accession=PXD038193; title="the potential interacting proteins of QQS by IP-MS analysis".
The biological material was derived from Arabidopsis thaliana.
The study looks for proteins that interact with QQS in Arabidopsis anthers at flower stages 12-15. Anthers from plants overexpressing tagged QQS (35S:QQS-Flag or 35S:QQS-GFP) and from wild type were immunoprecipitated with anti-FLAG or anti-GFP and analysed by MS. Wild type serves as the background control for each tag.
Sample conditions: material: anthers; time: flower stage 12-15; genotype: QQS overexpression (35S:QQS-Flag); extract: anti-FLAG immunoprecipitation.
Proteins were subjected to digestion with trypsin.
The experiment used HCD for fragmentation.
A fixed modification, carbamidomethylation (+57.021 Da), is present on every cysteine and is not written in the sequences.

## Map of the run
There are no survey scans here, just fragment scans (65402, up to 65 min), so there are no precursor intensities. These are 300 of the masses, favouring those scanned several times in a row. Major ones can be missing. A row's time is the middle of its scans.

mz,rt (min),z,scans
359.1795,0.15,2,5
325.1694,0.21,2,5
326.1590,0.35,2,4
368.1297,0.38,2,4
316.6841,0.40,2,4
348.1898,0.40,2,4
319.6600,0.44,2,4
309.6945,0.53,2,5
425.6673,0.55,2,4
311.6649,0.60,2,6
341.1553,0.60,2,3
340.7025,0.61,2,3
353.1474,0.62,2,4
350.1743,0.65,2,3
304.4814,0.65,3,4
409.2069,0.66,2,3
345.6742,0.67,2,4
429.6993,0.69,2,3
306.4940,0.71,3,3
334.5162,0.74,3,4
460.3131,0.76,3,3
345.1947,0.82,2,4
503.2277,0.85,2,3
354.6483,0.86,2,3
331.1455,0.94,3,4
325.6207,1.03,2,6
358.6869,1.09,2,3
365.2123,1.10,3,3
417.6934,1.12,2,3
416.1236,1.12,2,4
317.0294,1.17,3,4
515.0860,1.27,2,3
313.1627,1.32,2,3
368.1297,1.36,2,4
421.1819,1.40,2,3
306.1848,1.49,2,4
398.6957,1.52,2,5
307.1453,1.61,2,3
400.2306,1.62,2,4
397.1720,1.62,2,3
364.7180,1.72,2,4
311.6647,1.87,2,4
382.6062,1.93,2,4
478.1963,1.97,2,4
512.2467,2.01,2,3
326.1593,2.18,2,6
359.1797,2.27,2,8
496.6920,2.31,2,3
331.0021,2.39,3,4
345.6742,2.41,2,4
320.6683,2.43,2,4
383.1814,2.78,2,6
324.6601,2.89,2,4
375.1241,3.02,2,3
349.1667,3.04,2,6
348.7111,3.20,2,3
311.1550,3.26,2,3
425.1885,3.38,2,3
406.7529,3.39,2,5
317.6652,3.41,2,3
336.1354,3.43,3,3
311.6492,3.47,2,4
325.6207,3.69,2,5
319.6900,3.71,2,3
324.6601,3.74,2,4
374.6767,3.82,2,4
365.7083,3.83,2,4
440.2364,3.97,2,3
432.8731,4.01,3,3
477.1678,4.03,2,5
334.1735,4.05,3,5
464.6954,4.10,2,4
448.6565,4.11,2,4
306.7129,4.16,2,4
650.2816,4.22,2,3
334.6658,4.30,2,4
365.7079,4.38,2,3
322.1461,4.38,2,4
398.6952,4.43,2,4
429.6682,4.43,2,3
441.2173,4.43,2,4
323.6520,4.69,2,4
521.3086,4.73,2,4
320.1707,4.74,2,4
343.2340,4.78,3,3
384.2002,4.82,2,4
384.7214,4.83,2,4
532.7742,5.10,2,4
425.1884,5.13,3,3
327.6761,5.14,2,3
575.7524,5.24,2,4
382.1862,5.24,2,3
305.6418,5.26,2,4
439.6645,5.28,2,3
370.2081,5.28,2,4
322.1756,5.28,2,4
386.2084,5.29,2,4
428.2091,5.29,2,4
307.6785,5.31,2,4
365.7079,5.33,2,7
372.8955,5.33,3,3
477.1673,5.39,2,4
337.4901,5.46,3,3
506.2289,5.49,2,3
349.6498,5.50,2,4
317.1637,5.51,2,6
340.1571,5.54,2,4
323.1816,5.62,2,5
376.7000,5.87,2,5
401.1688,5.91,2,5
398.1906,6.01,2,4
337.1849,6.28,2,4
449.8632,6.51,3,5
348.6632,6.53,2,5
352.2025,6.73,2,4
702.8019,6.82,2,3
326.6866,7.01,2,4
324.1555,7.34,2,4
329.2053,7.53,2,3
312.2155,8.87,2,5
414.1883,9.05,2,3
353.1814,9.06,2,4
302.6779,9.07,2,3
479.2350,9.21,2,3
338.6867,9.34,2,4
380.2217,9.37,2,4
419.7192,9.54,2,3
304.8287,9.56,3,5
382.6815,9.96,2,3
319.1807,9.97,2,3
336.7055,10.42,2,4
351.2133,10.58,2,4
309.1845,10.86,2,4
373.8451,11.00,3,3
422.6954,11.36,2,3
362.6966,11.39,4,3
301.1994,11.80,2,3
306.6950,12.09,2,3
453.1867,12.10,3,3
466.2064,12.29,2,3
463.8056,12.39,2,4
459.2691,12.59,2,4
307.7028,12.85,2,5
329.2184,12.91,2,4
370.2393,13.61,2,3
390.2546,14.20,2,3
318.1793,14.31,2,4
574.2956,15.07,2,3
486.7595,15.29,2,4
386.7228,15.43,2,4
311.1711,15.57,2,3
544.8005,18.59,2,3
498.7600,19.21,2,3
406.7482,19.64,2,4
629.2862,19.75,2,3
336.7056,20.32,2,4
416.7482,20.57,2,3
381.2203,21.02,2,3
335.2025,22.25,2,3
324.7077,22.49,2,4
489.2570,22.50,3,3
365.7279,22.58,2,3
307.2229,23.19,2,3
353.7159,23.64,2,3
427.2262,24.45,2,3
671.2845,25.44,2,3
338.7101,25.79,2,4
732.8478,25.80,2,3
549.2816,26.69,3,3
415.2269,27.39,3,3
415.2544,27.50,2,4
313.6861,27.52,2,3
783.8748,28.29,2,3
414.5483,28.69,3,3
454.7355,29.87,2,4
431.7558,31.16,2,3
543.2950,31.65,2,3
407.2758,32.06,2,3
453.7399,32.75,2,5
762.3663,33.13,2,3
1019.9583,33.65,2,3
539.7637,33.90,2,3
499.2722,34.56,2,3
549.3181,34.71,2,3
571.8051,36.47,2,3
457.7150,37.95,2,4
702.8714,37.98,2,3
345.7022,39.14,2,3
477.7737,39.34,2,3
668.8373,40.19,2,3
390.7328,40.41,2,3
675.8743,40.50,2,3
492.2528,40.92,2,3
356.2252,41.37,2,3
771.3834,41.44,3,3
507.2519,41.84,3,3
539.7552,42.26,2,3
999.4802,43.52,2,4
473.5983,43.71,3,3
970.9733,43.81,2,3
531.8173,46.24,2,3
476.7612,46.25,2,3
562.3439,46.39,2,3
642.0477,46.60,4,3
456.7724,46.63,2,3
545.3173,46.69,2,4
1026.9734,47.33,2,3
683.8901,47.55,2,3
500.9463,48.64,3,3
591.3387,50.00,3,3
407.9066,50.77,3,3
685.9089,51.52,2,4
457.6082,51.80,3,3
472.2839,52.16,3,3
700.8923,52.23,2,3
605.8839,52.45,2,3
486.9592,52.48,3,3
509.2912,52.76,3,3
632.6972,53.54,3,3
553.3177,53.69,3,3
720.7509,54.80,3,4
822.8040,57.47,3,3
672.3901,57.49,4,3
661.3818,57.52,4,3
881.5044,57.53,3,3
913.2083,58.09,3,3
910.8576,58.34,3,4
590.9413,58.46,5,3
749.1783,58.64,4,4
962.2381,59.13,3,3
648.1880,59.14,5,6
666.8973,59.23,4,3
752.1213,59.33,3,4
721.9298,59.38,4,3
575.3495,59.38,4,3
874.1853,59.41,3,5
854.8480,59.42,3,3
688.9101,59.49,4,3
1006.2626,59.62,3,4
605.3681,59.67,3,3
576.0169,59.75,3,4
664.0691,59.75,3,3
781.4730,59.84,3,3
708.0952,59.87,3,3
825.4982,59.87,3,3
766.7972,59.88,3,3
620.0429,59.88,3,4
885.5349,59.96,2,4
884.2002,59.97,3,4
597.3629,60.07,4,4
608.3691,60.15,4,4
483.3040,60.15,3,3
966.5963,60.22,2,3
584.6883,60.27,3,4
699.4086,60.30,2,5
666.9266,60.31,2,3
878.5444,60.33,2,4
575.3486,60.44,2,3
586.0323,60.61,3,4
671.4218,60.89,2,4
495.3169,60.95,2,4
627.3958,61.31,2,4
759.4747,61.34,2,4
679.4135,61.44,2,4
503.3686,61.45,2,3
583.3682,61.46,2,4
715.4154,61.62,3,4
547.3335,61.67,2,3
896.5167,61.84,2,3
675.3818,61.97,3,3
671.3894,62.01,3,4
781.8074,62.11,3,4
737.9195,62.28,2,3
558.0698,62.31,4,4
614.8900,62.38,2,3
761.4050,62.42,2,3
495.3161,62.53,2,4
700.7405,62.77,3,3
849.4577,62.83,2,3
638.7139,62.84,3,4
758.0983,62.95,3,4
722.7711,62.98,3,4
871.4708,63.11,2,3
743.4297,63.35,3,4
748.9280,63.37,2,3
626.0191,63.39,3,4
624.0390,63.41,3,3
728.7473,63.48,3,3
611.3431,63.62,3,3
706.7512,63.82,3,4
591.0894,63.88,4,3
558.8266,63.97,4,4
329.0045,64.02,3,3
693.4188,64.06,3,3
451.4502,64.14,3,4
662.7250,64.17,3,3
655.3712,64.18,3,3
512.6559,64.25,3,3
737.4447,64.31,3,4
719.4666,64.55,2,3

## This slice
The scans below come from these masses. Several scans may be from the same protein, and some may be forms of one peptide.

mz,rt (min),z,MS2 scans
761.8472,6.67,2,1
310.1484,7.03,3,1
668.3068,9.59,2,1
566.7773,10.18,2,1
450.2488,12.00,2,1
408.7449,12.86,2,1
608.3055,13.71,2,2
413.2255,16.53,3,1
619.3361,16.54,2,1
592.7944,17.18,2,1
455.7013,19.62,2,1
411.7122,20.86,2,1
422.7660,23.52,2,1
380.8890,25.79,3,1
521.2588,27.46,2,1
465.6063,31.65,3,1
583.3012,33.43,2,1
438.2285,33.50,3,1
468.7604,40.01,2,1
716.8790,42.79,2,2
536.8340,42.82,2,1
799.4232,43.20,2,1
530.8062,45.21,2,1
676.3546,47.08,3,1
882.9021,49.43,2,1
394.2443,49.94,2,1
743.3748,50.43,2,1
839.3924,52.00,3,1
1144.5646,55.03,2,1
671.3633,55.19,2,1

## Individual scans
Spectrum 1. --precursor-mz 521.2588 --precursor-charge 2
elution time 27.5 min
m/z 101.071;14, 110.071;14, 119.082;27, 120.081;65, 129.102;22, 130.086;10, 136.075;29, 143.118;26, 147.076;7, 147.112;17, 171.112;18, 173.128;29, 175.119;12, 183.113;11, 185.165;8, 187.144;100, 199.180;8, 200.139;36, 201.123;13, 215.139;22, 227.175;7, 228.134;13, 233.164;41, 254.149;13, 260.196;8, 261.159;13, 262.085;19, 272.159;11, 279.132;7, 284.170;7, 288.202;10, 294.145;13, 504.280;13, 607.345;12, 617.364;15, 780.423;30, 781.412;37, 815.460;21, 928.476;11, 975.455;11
Peaks accounted for: y1 175.12, y2 288.20, y4 504.28, y5 617.36, y6 780.42, b2 262.09, immonium Y 136.08
Likeliest peptide: TCYLSELR, 90%
From: 3-dehydroquinate synthase (At3g28760, B9DHA5)

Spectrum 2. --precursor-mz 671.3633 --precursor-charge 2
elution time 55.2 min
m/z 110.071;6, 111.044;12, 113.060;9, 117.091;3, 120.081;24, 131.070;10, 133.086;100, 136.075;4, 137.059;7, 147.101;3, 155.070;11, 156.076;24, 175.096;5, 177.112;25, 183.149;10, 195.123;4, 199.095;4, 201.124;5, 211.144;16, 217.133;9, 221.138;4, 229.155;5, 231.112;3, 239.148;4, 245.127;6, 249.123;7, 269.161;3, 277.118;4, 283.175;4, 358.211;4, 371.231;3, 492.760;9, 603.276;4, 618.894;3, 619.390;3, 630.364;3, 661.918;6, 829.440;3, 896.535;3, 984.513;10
Peaks accounted for: y1 156.08, y2 269.16, y9 984.51, y9++ 492.76, b2 211.14, b3 358.21, a2 183.15, int PGSVFD 603.28, immonium H 110.07, immonium F 120.08
Likeliest peptide: LPFPGSVFDLIH, 60% or none of these, 40%
From: Probable methyltransferase PMT24 (At1g29470, Q6NPR7) (or a close relative), if the peptide is right

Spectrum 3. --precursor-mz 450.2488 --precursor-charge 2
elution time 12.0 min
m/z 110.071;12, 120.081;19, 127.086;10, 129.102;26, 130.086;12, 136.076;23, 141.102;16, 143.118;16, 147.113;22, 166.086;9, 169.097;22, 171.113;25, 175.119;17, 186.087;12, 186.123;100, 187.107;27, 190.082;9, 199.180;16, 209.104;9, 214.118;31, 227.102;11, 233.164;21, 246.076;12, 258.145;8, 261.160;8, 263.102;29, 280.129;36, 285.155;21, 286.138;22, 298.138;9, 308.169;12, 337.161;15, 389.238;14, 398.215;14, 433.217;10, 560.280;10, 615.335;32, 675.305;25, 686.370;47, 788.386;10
Peaks accounted for: y1 147.11, y3 389.24, y5 615.34, y5++ 308.17, y6 686.37, b2 214.12, b3 285.16, y1-H2O 129.10, y1-NH3 130.09, y2-H2O 258.15, a2 186.12, int APE-H2O 280.13, int APE 298.14
Likeliest peptide: NVAPEIEK, 90%
From: Glutathione S-transferase U16 (GSTU16, Q9XIF8)

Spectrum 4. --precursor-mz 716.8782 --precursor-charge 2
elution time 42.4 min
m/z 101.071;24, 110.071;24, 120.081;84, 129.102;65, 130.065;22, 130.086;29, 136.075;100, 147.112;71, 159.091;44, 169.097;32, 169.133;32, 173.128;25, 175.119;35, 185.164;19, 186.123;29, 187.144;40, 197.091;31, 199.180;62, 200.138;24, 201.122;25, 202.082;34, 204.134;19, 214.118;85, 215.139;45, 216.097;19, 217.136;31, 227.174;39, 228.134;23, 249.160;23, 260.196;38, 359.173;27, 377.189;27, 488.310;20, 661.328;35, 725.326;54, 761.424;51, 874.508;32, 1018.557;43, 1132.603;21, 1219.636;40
Peaks accounted for: y1 147.11, y2 260.20, y4 488.31, y6 761.42, y7 874.51, y9 1018.56, y10 1132.60, y11 1219.64, b2 214.12, y1-H2O 129.10, y1-NH3 130.09, b2-NH3 197.09, a2 186.12
Likeliest peptide: VNSNGSICLDILK, 99%
From: Ubiquitin-conjugating enzyme E2 28 (UBC28, Q94F47)

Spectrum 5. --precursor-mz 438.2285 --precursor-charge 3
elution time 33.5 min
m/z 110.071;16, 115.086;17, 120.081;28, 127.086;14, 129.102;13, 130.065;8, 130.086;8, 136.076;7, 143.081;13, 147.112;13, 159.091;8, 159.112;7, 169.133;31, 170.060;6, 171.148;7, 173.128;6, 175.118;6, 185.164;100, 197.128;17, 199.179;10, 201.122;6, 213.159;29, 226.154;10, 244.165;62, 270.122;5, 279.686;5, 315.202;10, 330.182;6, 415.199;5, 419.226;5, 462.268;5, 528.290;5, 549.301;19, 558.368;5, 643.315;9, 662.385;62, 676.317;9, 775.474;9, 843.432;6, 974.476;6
Peaks accounted for: y1 147.11, y2 244.17, y4 528.29, y5 643.32, y7 843.43, y8 974.48, b2 143.08, y1-H2O 129.10, y1-NH3 130.09, y2-H2O 226.15, a2 115.09, int PVMS 415.20, immonium H 110.07, immonium F 120.08
Likeliest peptide: AAPVMSIDFHPK, 99%
From: Transcriptional corepressor LEUNIG_HOMOLOG (LUH, O48847)

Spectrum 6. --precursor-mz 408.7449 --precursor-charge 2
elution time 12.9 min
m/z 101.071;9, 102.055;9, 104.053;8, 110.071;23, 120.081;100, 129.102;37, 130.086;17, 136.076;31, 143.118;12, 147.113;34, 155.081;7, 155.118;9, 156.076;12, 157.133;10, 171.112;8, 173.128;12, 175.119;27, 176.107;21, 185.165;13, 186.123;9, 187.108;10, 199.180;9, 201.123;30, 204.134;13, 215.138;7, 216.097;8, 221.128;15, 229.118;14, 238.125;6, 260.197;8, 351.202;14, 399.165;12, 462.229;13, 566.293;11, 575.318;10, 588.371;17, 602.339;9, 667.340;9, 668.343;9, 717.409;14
Peaks accounted for: y1 147.11, y2 260.20, y6 588.37, y7 717.41, b2 229.12, y1-H2O 129.10, y1-NH3 130.09, a2 201.12, immonium E 102.06
Likeliest peptide: VEAVASIK, 98%
From: Probable plastid-lipid-associated protein 12, chloroplastic (PAP12, Q8LAP6)

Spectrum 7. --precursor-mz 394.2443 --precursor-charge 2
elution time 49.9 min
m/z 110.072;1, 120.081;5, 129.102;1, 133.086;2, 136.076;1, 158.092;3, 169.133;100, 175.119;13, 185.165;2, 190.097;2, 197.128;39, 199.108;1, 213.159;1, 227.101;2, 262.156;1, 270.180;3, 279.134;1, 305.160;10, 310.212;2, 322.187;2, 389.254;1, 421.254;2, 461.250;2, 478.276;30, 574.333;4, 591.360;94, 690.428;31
Peaks accounted for: y1 175.12, y2 322.19, y3 421.25, y5 591.36, b2 197.13, y1-NH3 158.09, y2-NH3 305.16, y5-NH3 574.33, a2 169.13, int AVV 270.18, immonium F 120.08
Likeliest peptide: VPAVVFR, 85% or PVAVVFR, 5%
The peaks leave doubt about the order of one residue pair.
From: Glycine-rich protein (C24_LOCUS8856, A0A5S9X1A9)

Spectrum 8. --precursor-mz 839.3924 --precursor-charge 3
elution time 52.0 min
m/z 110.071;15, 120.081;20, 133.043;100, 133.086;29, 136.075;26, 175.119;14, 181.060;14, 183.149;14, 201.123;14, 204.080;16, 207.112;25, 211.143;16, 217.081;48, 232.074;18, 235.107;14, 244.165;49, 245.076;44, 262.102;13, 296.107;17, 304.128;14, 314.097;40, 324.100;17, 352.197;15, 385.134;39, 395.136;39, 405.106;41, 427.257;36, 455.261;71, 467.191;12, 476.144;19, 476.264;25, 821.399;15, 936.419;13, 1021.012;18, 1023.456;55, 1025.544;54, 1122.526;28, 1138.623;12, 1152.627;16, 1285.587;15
Peaks accounted for: y2 244.17, y4 455.26, y9 1025.54, y10 1138.62, y17++ 1021.01, b2 245.08, b3 405.11, b4 476.14, a2 217.08, int ITH 352.20, int CAY 395.14, immonium H 110.07, immonium C(cam) 133.04, immonium Y 136.08
Likeliest peptide: DECAYQEMITHLPLCSIPNPK, 90%
From: Spermidine synthase 1 (SPDSYN1, Q9ZUB3)

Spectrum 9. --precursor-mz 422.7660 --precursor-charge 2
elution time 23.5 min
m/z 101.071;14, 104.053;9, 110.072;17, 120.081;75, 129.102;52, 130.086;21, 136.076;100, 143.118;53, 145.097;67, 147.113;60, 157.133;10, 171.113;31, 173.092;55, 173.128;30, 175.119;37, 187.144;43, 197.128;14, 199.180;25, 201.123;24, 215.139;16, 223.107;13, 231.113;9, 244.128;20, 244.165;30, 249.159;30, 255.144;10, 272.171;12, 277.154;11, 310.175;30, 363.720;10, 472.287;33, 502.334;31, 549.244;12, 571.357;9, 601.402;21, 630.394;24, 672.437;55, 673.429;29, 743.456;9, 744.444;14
Peaks accounted for: y1 175.12, y4 502.33, y5 601.40, y6 672.44, b2 173.09, b3 244.13, a2 145.10
Likeliest peptide: TAAVTLLR, 98%
From: GATA zinc finger protein (At3g52610, A0A5S9XKC1)

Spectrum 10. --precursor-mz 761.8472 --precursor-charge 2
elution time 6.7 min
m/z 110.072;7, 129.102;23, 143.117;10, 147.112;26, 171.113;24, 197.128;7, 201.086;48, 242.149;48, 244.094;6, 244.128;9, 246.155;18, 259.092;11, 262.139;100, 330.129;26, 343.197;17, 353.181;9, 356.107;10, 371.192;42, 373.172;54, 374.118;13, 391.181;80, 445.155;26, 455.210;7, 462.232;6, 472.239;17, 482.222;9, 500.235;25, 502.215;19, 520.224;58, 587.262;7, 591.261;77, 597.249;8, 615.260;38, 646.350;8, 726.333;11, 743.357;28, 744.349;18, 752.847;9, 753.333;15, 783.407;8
Peaks accounted for: y1 147.11, y7 646.35, y8 783.41, b2 244.09, y1-H2O 129.10, b3-NH3 356.11, precursor-H2O++ 752.85, precursor-NH3++ 753.33, immonium H 110.07
Likeliest peptide: NEEEHTHGANSGLK, 90%
From: L-ascorbate peroxidase 3 (APX3, Q42564)

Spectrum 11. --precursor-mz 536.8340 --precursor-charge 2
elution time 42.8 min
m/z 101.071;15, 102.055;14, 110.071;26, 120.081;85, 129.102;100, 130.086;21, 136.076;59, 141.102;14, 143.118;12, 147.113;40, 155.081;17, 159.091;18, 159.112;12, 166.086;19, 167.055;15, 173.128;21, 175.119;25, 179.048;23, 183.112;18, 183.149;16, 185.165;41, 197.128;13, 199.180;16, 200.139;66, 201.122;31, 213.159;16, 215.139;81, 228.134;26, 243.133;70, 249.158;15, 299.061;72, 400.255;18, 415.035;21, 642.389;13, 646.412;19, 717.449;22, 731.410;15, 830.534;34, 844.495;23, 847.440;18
Peaks accounted for: y1 147.11, y6 646.41, y7 717.45, y8 830.53, b2 243.13, y1-H2O 129.10, y1-NH3 130.09, y2-H2O 200.14, y2-NH3 201.12, a2 215.14, immonium E 102.06
Likeliest peptide: LELATTLLAK, 90%
From: Phosphoglycerate kinase 2, chloroplastic (At1g56190, P50318)

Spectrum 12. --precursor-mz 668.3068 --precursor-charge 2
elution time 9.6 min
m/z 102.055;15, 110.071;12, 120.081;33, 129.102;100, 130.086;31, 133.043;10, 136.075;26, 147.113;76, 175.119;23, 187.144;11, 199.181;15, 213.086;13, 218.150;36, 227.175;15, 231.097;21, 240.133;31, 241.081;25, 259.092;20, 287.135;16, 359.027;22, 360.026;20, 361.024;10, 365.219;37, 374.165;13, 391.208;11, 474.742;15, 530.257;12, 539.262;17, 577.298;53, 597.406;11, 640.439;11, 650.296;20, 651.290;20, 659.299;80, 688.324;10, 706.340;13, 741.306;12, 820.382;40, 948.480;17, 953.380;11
Peaks accounted for: y1 147.11, y2 218.15, y3 365.22, y5 577.30, y6 706.34, y7 820.38, y8 948.48, y8++ 474.74, y9++ 539.26, b2 259.09, y1-H2O 129.10, y1-NH3 130.09, y6-H2O 688.32, y9-H2O++ 530.26, b2-H2O 241.08, b6-H2O 741.31, b8-H2O 953.38, a1 102.06, a2 231.10, precursor-H2O++ 659.30, int PD 213.09, immonium F 120.08
Likeliest peptide: EEEKNEPDFAK, 99%
From: Phosphoglycerate kinase 2, chloroplastic (At1g56190, P50318)

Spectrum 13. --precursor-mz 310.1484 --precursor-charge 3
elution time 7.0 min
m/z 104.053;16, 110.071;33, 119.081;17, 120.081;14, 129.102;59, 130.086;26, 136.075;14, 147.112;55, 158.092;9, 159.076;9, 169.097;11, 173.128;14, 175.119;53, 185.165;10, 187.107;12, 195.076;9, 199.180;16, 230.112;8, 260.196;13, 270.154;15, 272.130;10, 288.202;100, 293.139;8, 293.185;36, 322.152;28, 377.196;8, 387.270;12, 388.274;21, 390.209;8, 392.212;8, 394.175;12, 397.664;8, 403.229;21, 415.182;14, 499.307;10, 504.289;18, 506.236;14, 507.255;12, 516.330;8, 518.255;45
Peaks accounted for: y1 175.12, y3 377.20, y4 506.24, y5++ 322.15, y7++ 415.18, y1-NH3 158.09, a2 129.10, immonium M 104.05, immonium H 110.07
Likeliest peptide: VGEHEAMR, 99%
From: P-loop containing nucleoside triphosphate hydrolases superfamily protein (At4g28000, A0A1P8B5P0)

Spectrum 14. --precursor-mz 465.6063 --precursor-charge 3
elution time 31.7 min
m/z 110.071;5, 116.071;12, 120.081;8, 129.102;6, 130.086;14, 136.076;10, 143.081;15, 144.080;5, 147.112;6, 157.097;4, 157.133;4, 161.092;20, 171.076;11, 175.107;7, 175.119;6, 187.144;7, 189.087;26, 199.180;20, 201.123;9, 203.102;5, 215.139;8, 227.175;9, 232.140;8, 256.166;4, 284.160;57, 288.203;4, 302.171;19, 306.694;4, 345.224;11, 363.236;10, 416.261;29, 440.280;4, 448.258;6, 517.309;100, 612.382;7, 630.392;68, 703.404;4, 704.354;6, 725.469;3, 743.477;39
Peaks accounted for: y1 147.11, y8++ 448.26, b2 203.10, y1-H2O 129.10, y1-NH3 130.09, a2 175.11, immonium H 110.07
Likeliest peptide: TTLALHAIAEVQK, 55% or TTLALHVIAEAQK, 5% or none of these, 40%
The evidence is split between these peptides.
From: DNA repair protein recA homolog 1, chloroplastic (RECA, Q39199), if the peptide is right

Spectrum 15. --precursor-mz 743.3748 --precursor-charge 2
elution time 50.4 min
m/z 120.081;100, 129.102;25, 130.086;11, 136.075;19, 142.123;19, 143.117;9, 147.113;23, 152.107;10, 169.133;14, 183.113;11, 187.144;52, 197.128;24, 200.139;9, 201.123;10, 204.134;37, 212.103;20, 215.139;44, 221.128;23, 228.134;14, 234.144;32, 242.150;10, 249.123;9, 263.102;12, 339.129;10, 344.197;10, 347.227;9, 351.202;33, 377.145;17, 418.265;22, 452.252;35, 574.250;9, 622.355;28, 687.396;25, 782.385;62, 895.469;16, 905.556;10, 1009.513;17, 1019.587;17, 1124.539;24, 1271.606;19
Peaks accounted for: y1 147.11, y2 204.13, y3 351.20, y4 452.25, y6 622.36, y7 782.39, y8 895.47, y9 1009.51, y10 1124.54, y11 1271.61, b2 215.14, y1-H2O 129.10, y1-NH3 130.09, b2-H2O 197.13, b3-H2O 344.20, b5-NH3 574.25, a2 187.14, int NI-CO 200.14, int TF-CO 221.13, int NI 228.13, int TF 249.12, int FD 263.10, int FDN 377.15, immonium F 120.08
Likeliest peptide: LTFDNICGLTFGK, 99%
From: Cytochrome P450 86A7 (CYP86A7, Q9CAD6) (or a close relative)

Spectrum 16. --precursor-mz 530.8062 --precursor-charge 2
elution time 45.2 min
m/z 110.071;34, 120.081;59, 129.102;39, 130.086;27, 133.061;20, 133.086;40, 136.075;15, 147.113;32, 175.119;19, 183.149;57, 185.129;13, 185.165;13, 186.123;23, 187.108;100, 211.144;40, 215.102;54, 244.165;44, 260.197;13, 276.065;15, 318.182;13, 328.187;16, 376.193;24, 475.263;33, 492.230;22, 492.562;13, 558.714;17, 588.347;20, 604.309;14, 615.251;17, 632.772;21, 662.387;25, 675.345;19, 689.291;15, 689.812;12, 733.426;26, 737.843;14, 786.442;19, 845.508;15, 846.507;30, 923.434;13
Peaks accounted for: y1 147.11, y2 244.17, y6 662.39, y7 733.43, y8 846.51, b2 215.10, b3 328.19, y1-H2O 129.10, y1-NH3 130.09, a2 187.11, immonium F 120.08
Likeliest peptide: DVLALSFAPK, 99%
From: Probable methyltransferase PMT24 (At1g29470, Q6NPR7) (or a close relative)

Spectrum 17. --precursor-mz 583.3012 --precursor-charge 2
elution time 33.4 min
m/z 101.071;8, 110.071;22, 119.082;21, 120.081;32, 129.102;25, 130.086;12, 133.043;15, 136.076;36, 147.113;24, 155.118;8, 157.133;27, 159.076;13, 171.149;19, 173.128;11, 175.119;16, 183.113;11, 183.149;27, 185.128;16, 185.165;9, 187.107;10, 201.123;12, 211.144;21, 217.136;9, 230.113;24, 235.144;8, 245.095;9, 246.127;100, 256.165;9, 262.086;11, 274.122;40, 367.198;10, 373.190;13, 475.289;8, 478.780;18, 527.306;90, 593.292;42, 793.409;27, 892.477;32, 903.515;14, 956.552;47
Peaks accounted for: y1 147.11, y3 367.20, y5 593.29, y7 793.41, y8 892.48, b2 274.12, b3 373.19, y1-H2O 129.10, y1-NH3 130.09, a1 133.04, a2 246.13, immonium Y 136.08
Likeliest peptide: CLVSLPEGYK, 99%
From: Probable methyltransferase PMT24 (At1g29470, Q6NPR7)

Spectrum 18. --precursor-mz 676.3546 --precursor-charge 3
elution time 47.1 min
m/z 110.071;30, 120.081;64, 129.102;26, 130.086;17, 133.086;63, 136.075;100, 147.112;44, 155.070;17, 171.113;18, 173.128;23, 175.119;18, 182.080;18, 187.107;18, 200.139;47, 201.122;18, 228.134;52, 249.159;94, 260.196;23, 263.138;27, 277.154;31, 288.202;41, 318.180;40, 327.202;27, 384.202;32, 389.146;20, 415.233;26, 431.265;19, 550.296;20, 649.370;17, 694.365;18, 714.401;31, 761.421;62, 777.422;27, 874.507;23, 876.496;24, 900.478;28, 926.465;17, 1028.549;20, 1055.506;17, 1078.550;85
Relative to scan 4, the neutral mass is about 594.30 Da heavier. The peaks in common include that scan's y1, y2, y6 and y7.
Peaks accounted for: y1 147.11, y2 260.20, y6 761.42, y7 874.51, b3 384.20, b6 694.37, y1-H2O 129.10, y1-NH3 130.09, int CLD 389.15, immonium H 110.07, immonium F 120.08
Likeliest peptide: VFHPNVNSNGSICLDILK, 90%
From: Ubiquitin-conjugating enzyme E2 28 (UBC28, Q94F47)

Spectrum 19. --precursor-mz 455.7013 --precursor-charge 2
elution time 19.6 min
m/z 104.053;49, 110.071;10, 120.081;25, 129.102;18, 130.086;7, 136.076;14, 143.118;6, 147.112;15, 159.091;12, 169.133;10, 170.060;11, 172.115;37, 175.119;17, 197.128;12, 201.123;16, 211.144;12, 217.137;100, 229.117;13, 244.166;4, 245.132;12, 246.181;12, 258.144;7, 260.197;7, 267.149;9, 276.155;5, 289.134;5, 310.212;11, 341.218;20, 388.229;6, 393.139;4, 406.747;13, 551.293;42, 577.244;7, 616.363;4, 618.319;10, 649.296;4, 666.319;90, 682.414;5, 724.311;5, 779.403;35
Peaks accounted for: y1 147.11, y2 276.16, y5 577.24, y6 724.31, y1-H2O 129.10, y1-NH3 130.09, y2-H2O 258.14, immonium F 120.08, immonium W 159.09
Likeliest peptide: WFGEDEK, 90%
From: P-loop containing nucleoside triphosphate hydrolases superfamily protein (At4g28000, A0A1P8B5P0)

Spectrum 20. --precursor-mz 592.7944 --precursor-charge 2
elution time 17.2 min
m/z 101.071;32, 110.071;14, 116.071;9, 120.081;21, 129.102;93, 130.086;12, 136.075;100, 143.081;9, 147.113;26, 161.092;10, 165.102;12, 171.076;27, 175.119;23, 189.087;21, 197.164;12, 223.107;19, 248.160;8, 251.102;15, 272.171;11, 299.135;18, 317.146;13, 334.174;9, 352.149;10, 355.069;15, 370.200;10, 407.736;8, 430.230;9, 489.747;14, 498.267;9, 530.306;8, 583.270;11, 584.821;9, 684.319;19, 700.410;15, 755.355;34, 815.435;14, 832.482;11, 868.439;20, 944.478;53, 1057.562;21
Peaks accounted for: y1 147.11, y5 583.27, y6 684.32, y7 755.36, y8 868.44, b2 189.09, b3 317.15, b4 430.23, y1-H2O 129.10, y1-NH3 130.09, y9-H2O++ 489.75, b2-H2O 171.08, b3-H2O 299.14, a2 161.09, immonium Q 101.07, immonium F 120.08
Likeliest peptide: STQLATSSFDK, 99%
From: Transcriptional corepressor LEUNIG_HOMOLOG (LUH, O48847)

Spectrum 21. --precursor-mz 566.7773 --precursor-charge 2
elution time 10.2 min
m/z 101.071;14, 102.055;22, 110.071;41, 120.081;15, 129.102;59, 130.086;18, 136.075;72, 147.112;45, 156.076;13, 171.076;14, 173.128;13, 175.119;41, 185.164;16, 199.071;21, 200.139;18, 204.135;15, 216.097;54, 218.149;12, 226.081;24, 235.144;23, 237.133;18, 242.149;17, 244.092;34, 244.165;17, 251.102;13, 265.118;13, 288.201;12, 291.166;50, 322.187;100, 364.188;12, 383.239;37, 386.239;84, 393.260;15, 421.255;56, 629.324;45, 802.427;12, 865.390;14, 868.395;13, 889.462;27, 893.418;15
Peaks accounted for: y1 147.11, y2 218.15, y4 386.24, y8 802.43, y9 889.46, b2 244.09, y1-H2O 129.10, y1-NH3 130.09, y2-H2O 200.14, b2-H2O 226.08, a2 216.10, immonium E 102.06
Likeliest peptide: NESDTSIPAAK, 99%
From: P-loop containing nucleoside triphosphate hydrolases superfamily protein (At4g28000, A0A1P8B5P0)

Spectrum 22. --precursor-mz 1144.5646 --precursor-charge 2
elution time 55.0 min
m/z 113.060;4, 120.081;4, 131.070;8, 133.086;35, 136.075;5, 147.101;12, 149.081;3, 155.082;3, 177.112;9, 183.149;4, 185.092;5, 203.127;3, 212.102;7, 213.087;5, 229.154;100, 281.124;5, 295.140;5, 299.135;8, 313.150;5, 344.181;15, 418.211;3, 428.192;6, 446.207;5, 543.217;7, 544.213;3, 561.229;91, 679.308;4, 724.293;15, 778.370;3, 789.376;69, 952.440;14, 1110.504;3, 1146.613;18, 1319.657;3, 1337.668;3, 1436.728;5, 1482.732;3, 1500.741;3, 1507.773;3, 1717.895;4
Peaks accounted for: -
Likeliest peptide: none found

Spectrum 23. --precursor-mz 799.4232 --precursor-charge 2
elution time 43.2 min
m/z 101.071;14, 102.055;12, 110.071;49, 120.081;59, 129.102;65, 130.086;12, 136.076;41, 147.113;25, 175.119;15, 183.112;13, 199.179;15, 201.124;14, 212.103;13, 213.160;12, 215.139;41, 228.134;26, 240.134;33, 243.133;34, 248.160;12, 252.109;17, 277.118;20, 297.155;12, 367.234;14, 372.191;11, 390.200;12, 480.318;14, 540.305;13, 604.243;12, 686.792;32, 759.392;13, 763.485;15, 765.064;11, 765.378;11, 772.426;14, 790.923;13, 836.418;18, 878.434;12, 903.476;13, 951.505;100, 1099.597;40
Peaks accounted for: y1 175.12, y8 951.51, y9++ 540.31, b2 243.13, b3 390.20, b3-H2O 372.19, a1 102.06, a2 215.14, immonium Q 101.07, immonium F 120.08
Likeliest peptide: ELFEKPFFQSVAR, 90%
From: Spermidine synthase 1 (SPDSYN1, Q9ZUB3)

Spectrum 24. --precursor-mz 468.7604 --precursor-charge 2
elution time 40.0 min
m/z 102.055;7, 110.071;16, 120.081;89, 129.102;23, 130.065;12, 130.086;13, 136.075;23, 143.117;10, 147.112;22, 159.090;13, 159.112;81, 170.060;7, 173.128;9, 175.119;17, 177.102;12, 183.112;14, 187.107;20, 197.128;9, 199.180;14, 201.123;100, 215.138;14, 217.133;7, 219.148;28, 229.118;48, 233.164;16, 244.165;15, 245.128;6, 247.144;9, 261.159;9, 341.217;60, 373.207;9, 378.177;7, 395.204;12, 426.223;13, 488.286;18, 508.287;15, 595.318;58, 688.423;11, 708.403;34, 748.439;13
Peaks accounted for: y1 175.12, y3 395.20, y4 508.29, y5 595.32, y6 708.40, b2 229.12, y3-NH3 378.18, a2 201.12, immonium Y 136.08
Likeliest peptide: DLLSLYGR, 99%
From: 4-alpha-glucanotransferase DPE1, chloroplastic/amyloplastic (DPE1, Q9LV91)

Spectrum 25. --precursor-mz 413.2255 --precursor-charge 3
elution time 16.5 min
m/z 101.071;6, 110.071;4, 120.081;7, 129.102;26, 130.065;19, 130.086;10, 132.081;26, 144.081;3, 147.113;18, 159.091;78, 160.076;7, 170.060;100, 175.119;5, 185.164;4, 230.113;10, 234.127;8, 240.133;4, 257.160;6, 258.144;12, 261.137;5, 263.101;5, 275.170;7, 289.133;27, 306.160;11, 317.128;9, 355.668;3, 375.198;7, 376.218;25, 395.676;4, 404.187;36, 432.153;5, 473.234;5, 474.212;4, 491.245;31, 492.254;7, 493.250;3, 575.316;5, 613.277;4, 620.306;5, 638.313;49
Peaks accounted for: y1 175.12, y3 375.20, y5 575.32, b6 493.25, immonium H 110.07
Likeliest peptide: GLHGGAVASIAER, 90%
From: Thioesterase domain-containing protein (AXX17_At3g55470, A0A178VDN1)

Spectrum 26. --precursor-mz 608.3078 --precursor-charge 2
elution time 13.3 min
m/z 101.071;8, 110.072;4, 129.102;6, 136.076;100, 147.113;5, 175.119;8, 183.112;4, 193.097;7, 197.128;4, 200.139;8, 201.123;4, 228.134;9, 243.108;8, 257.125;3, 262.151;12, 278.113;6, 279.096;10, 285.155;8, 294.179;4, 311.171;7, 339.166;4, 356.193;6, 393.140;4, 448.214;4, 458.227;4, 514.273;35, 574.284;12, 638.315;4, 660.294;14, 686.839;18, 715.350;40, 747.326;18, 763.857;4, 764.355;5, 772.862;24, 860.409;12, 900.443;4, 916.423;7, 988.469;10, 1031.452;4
Peaks accounted for: y1 175.12, y2 262.15, y4 448.21, y6 660.29, y7 747.33, y8 860.41, y10 988.47, b2 228.13, b3 285.16, b4 356.19, b4-NH3 339.17, a2 200.14, int NGA 243.11
Likeliest peptide: INGALSPDADSR, 90%
From: DNA repair protein recA homolog 1, chloroplastic (RECA, Q39199)

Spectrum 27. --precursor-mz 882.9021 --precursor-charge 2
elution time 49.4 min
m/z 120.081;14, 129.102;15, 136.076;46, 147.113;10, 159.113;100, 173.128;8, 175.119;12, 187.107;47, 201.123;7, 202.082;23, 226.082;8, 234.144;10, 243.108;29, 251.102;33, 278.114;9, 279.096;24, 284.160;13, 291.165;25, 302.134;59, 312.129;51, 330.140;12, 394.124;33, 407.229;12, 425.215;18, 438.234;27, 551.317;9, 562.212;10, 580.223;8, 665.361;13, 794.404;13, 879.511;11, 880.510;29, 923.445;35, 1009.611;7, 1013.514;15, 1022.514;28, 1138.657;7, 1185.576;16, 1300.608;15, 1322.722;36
Peaks accounted for: y1 147.11, y2 234.14, y3 291.17, y4 438.23, y5 551.32, y6 665.36, y7 794.40, y8 923.45, y9 1022.51, y10 1185.58, y11 1300.61, b2 187.11, b3 302.13, b5 580.22, y1-H2O 129.10, b5-H2O 562.21, a2 159.11, int DY-CO 251.10, int DY 279.10, int DYD 394.12, immonium F 120.08, immonium Y 136.08
Likeliest peptide: SVDYDYVEENLFGSK, 99%
From: Glutathione S-transferase U16 (GSTU16, Q9XIF8)

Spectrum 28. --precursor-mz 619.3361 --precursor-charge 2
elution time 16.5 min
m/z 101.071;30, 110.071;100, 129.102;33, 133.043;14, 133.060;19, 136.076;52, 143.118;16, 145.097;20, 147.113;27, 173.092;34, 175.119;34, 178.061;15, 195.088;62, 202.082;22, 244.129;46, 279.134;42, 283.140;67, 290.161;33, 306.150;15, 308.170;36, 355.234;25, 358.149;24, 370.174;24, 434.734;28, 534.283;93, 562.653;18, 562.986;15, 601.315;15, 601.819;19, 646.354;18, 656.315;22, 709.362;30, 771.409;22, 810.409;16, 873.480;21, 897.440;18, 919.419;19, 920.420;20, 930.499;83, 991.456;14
Peaks accounted for: y1 175.12, y6 646.35, y9 873.48, y10 930.50, y11++ 534.28, b3 308.17, b3-H2O 290.16, a2 143.12, immonium H 110.07
Likeliest peptide: GLHGGAVASIAER, 90%
From: Thioesterase domain-containing protein (AXX17_At3g55470, A0A178VDN1)

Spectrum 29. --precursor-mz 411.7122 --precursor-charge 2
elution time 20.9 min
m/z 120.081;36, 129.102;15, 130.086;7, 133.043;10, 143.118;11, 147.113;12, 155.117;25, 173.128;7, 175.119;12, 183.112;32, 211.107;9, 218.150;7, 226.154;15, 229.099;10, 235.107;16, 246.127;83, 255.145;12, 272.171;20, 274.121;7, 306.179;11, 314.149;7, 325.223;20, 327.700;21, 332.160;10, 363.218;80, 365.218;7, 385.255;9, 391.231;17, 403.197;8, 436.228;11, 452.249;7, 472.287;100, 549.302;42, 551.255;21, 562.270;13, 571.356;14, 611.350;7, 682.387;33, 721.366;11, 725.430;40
Peaks accounted for: y1 147.11, y2 218.15, y3 365.22, y4 452.25, y5 549.30, b2 274.12, y1-H2O 129.10, y1-NH3 130.09, a1 133.04, a2 246.13, precursor-NH3++ 403.20, int PSF-H2O 314.15, int PSF 332.16, immonium F 120.08
Likeliest peptide: CLPSFAK, 90%
From: Spermidine synthase 1 (SPDSYN1, Q9ZUB3) (or a close relative)

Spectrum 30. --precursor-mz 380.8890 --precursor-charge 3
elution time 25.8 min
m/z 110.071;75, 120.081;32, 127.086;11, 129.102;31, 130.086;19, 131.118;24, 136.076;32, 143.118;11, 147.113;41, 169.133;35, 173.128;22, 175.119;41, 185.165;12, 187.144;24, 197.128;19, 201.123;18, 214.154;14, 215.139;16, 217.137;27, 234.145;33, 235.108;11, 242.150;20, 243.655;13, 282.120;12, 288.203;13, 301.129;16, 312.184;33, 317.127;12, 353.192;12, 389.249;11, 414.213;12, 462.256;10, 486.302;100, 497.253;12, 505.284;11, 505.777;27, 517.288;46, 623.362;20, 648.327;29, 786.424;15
Peaks accounted for: y1 175.12, y2 288.20, y3 389.25, y4 486.30, y4++ 243.66, y5 623.36, y5++ 312.18, y6 786.42, b2 242.15, y8-H2O++ 505.28, y8-NH3++ 505.78, a2 214.15, int TL-CO 187.14, int TL-H2O 197.13, int TL 215.14, int YH 301.13, int IYH 414.21, immonium H 110.07, immonium Y 136.08
Likeliest peptide: LQIYHPTLR, 99%
From: GATA zinc finger protein (At3g52610, A0A5S9XKC1)

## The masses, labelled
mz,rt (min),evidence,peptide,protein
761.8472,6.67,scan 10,NEEEHTHGANSGLK,APX3
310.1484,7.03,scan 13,VGEHEAMR,P-loop containing nucleoside triphosphate hydrolases superfamily protein (A0A1P8B5P0)
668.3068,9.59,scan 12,EEEKNEPDFAK,At1g56190
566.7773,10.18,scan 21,NESDTSIPAAK,P-loop containing nucleoside triphosphate hydrolases superfamily protein (A0A1P8B5P0)
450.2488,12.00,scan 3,NVAPEIEK,GSTU16
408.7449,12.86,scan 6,VEAVASIK,PAP12
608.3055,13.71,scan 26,INGALSPDADSR,RECA
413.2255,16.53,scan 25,GLHGGAVASIAER,Thioesterase domain-containing protein (A0A178VDN1)
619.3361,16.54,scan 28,GLHGGAVASIAER,Thioesterase domain-containing protein (A0A178VDN1)
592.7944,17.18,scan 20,STQLATSSFDK,LUH
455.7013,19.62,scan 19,WFGEDEK,P-loop containing nucleoside triphosphate hydrolases superfamily protein (A0A1P8B5P0)
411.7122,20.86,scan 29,CLPSFAK,SPDSYN1 (or a close relative)
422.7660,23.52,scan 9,TAAVTLLR,GATA zinc finger protein (A0A5S9XKC1)
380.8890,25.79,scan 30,LQIYHPTLR,GATA zinc finger protein (A0A5S9XKC1)
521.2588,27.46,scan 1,TCYLSELR,3-dehydroquinate synthase (B9DHA5)
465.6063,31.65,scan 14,TTLALHAIAEVQK (uncertain),"RECA, if the peptide is right"
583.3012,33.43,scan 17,CLVSLPEGYK,At1g29470
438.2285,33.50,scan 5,AAPVMSIDFHPK,LUH
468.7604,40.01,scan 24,DLLSLYGR,DPE1
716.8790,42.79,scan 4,VNSNGSICLDILK,UBC28
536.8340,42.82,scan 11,LELATTLLAK,At1g56190
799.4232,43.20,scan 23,ELFEKPFFQSVAR,SPDSYN1
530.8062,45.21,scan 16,DVLALSFAPK,At1g29470 (or a close relative)
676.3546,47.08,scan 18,VFHPNVNSNGSICLDILK,UBC28
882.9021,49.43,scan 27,SVDYDYVEENLFGSK,GSTU16
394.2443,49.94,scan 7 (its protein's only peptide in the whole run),VPAVVFR,Glycine-rich protein (A0A5S9X1A9) (rests on one peptide)
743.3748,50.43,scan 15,LTFDNICGLTFGK,CYP86A7 (or a close relative)
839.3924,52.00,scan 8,DECAYQEMITHLPLCSIPNPK,SPDSYN1
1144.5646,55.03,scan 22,unassigned,-
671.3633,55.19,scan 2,LPFPGSVFDLIH (uncertain),"At1g29470 (or a close relative), if the peptide is right"

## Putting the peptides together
- Scans 3 and 27: 2 peptides of Glutathione S-transferase U16 (GSTU16, Q9XIF8). These scans cover residues 29-43 and 208-215 of its 234 residues.
- Scans 4 and 18: 2 peptides of Ubiquitin-conjugating enzyme E2 28 (UBC28, Q94F47). These scans cover residues 73-90 of its 148 residues.
- Scans 5 and 20: 2 peptides of Transcriptional corepressor LEUNIG_HOMOLOG (LUH, O48847). These scans cover residues 564-574 and 595-606 of its 787 residues.
- Scans 8, 23 and 29: 3 peptides of Spermidine synthase 1 (SPDSYN1, Q9ZUB3). These scans cover residues 102-122, 211-223 and 320-326 of its 334 residues. 1 of the peptides could also come from a close relative.
- Scans 9 and 30: 2 peptides of GATA zinc finger protein (At3g52610, A0A5S9XKC1). These scans cover residues 55-63 and 167-174 of its 475 residues.
- Scans 11 and 12: 2 peptides of Phosphoglycerate kinase 2, chloroplastic (At1g56190, P50318). These scans cover residues 198-208 and 320-329 of its 478 residues.
- Scans 13, 19 and 21: 3 peptides of P-loop containing nucleoside triphosphate hydrolases superfamily protein (At4g28000, A0A1P8B5P0). These scans cover residues 471-481, 594-600 and 632-639 of its 832 residues.
- Scans 16 and 17: 2 peptides of Probable methyltransferase PMT24 (At1g29470, Q6NPR7). These scans cover residues 284-293 and 386-395 of its 770 residues. 1 of the peptides could also come from a close relative. Scan 2 may belong here too.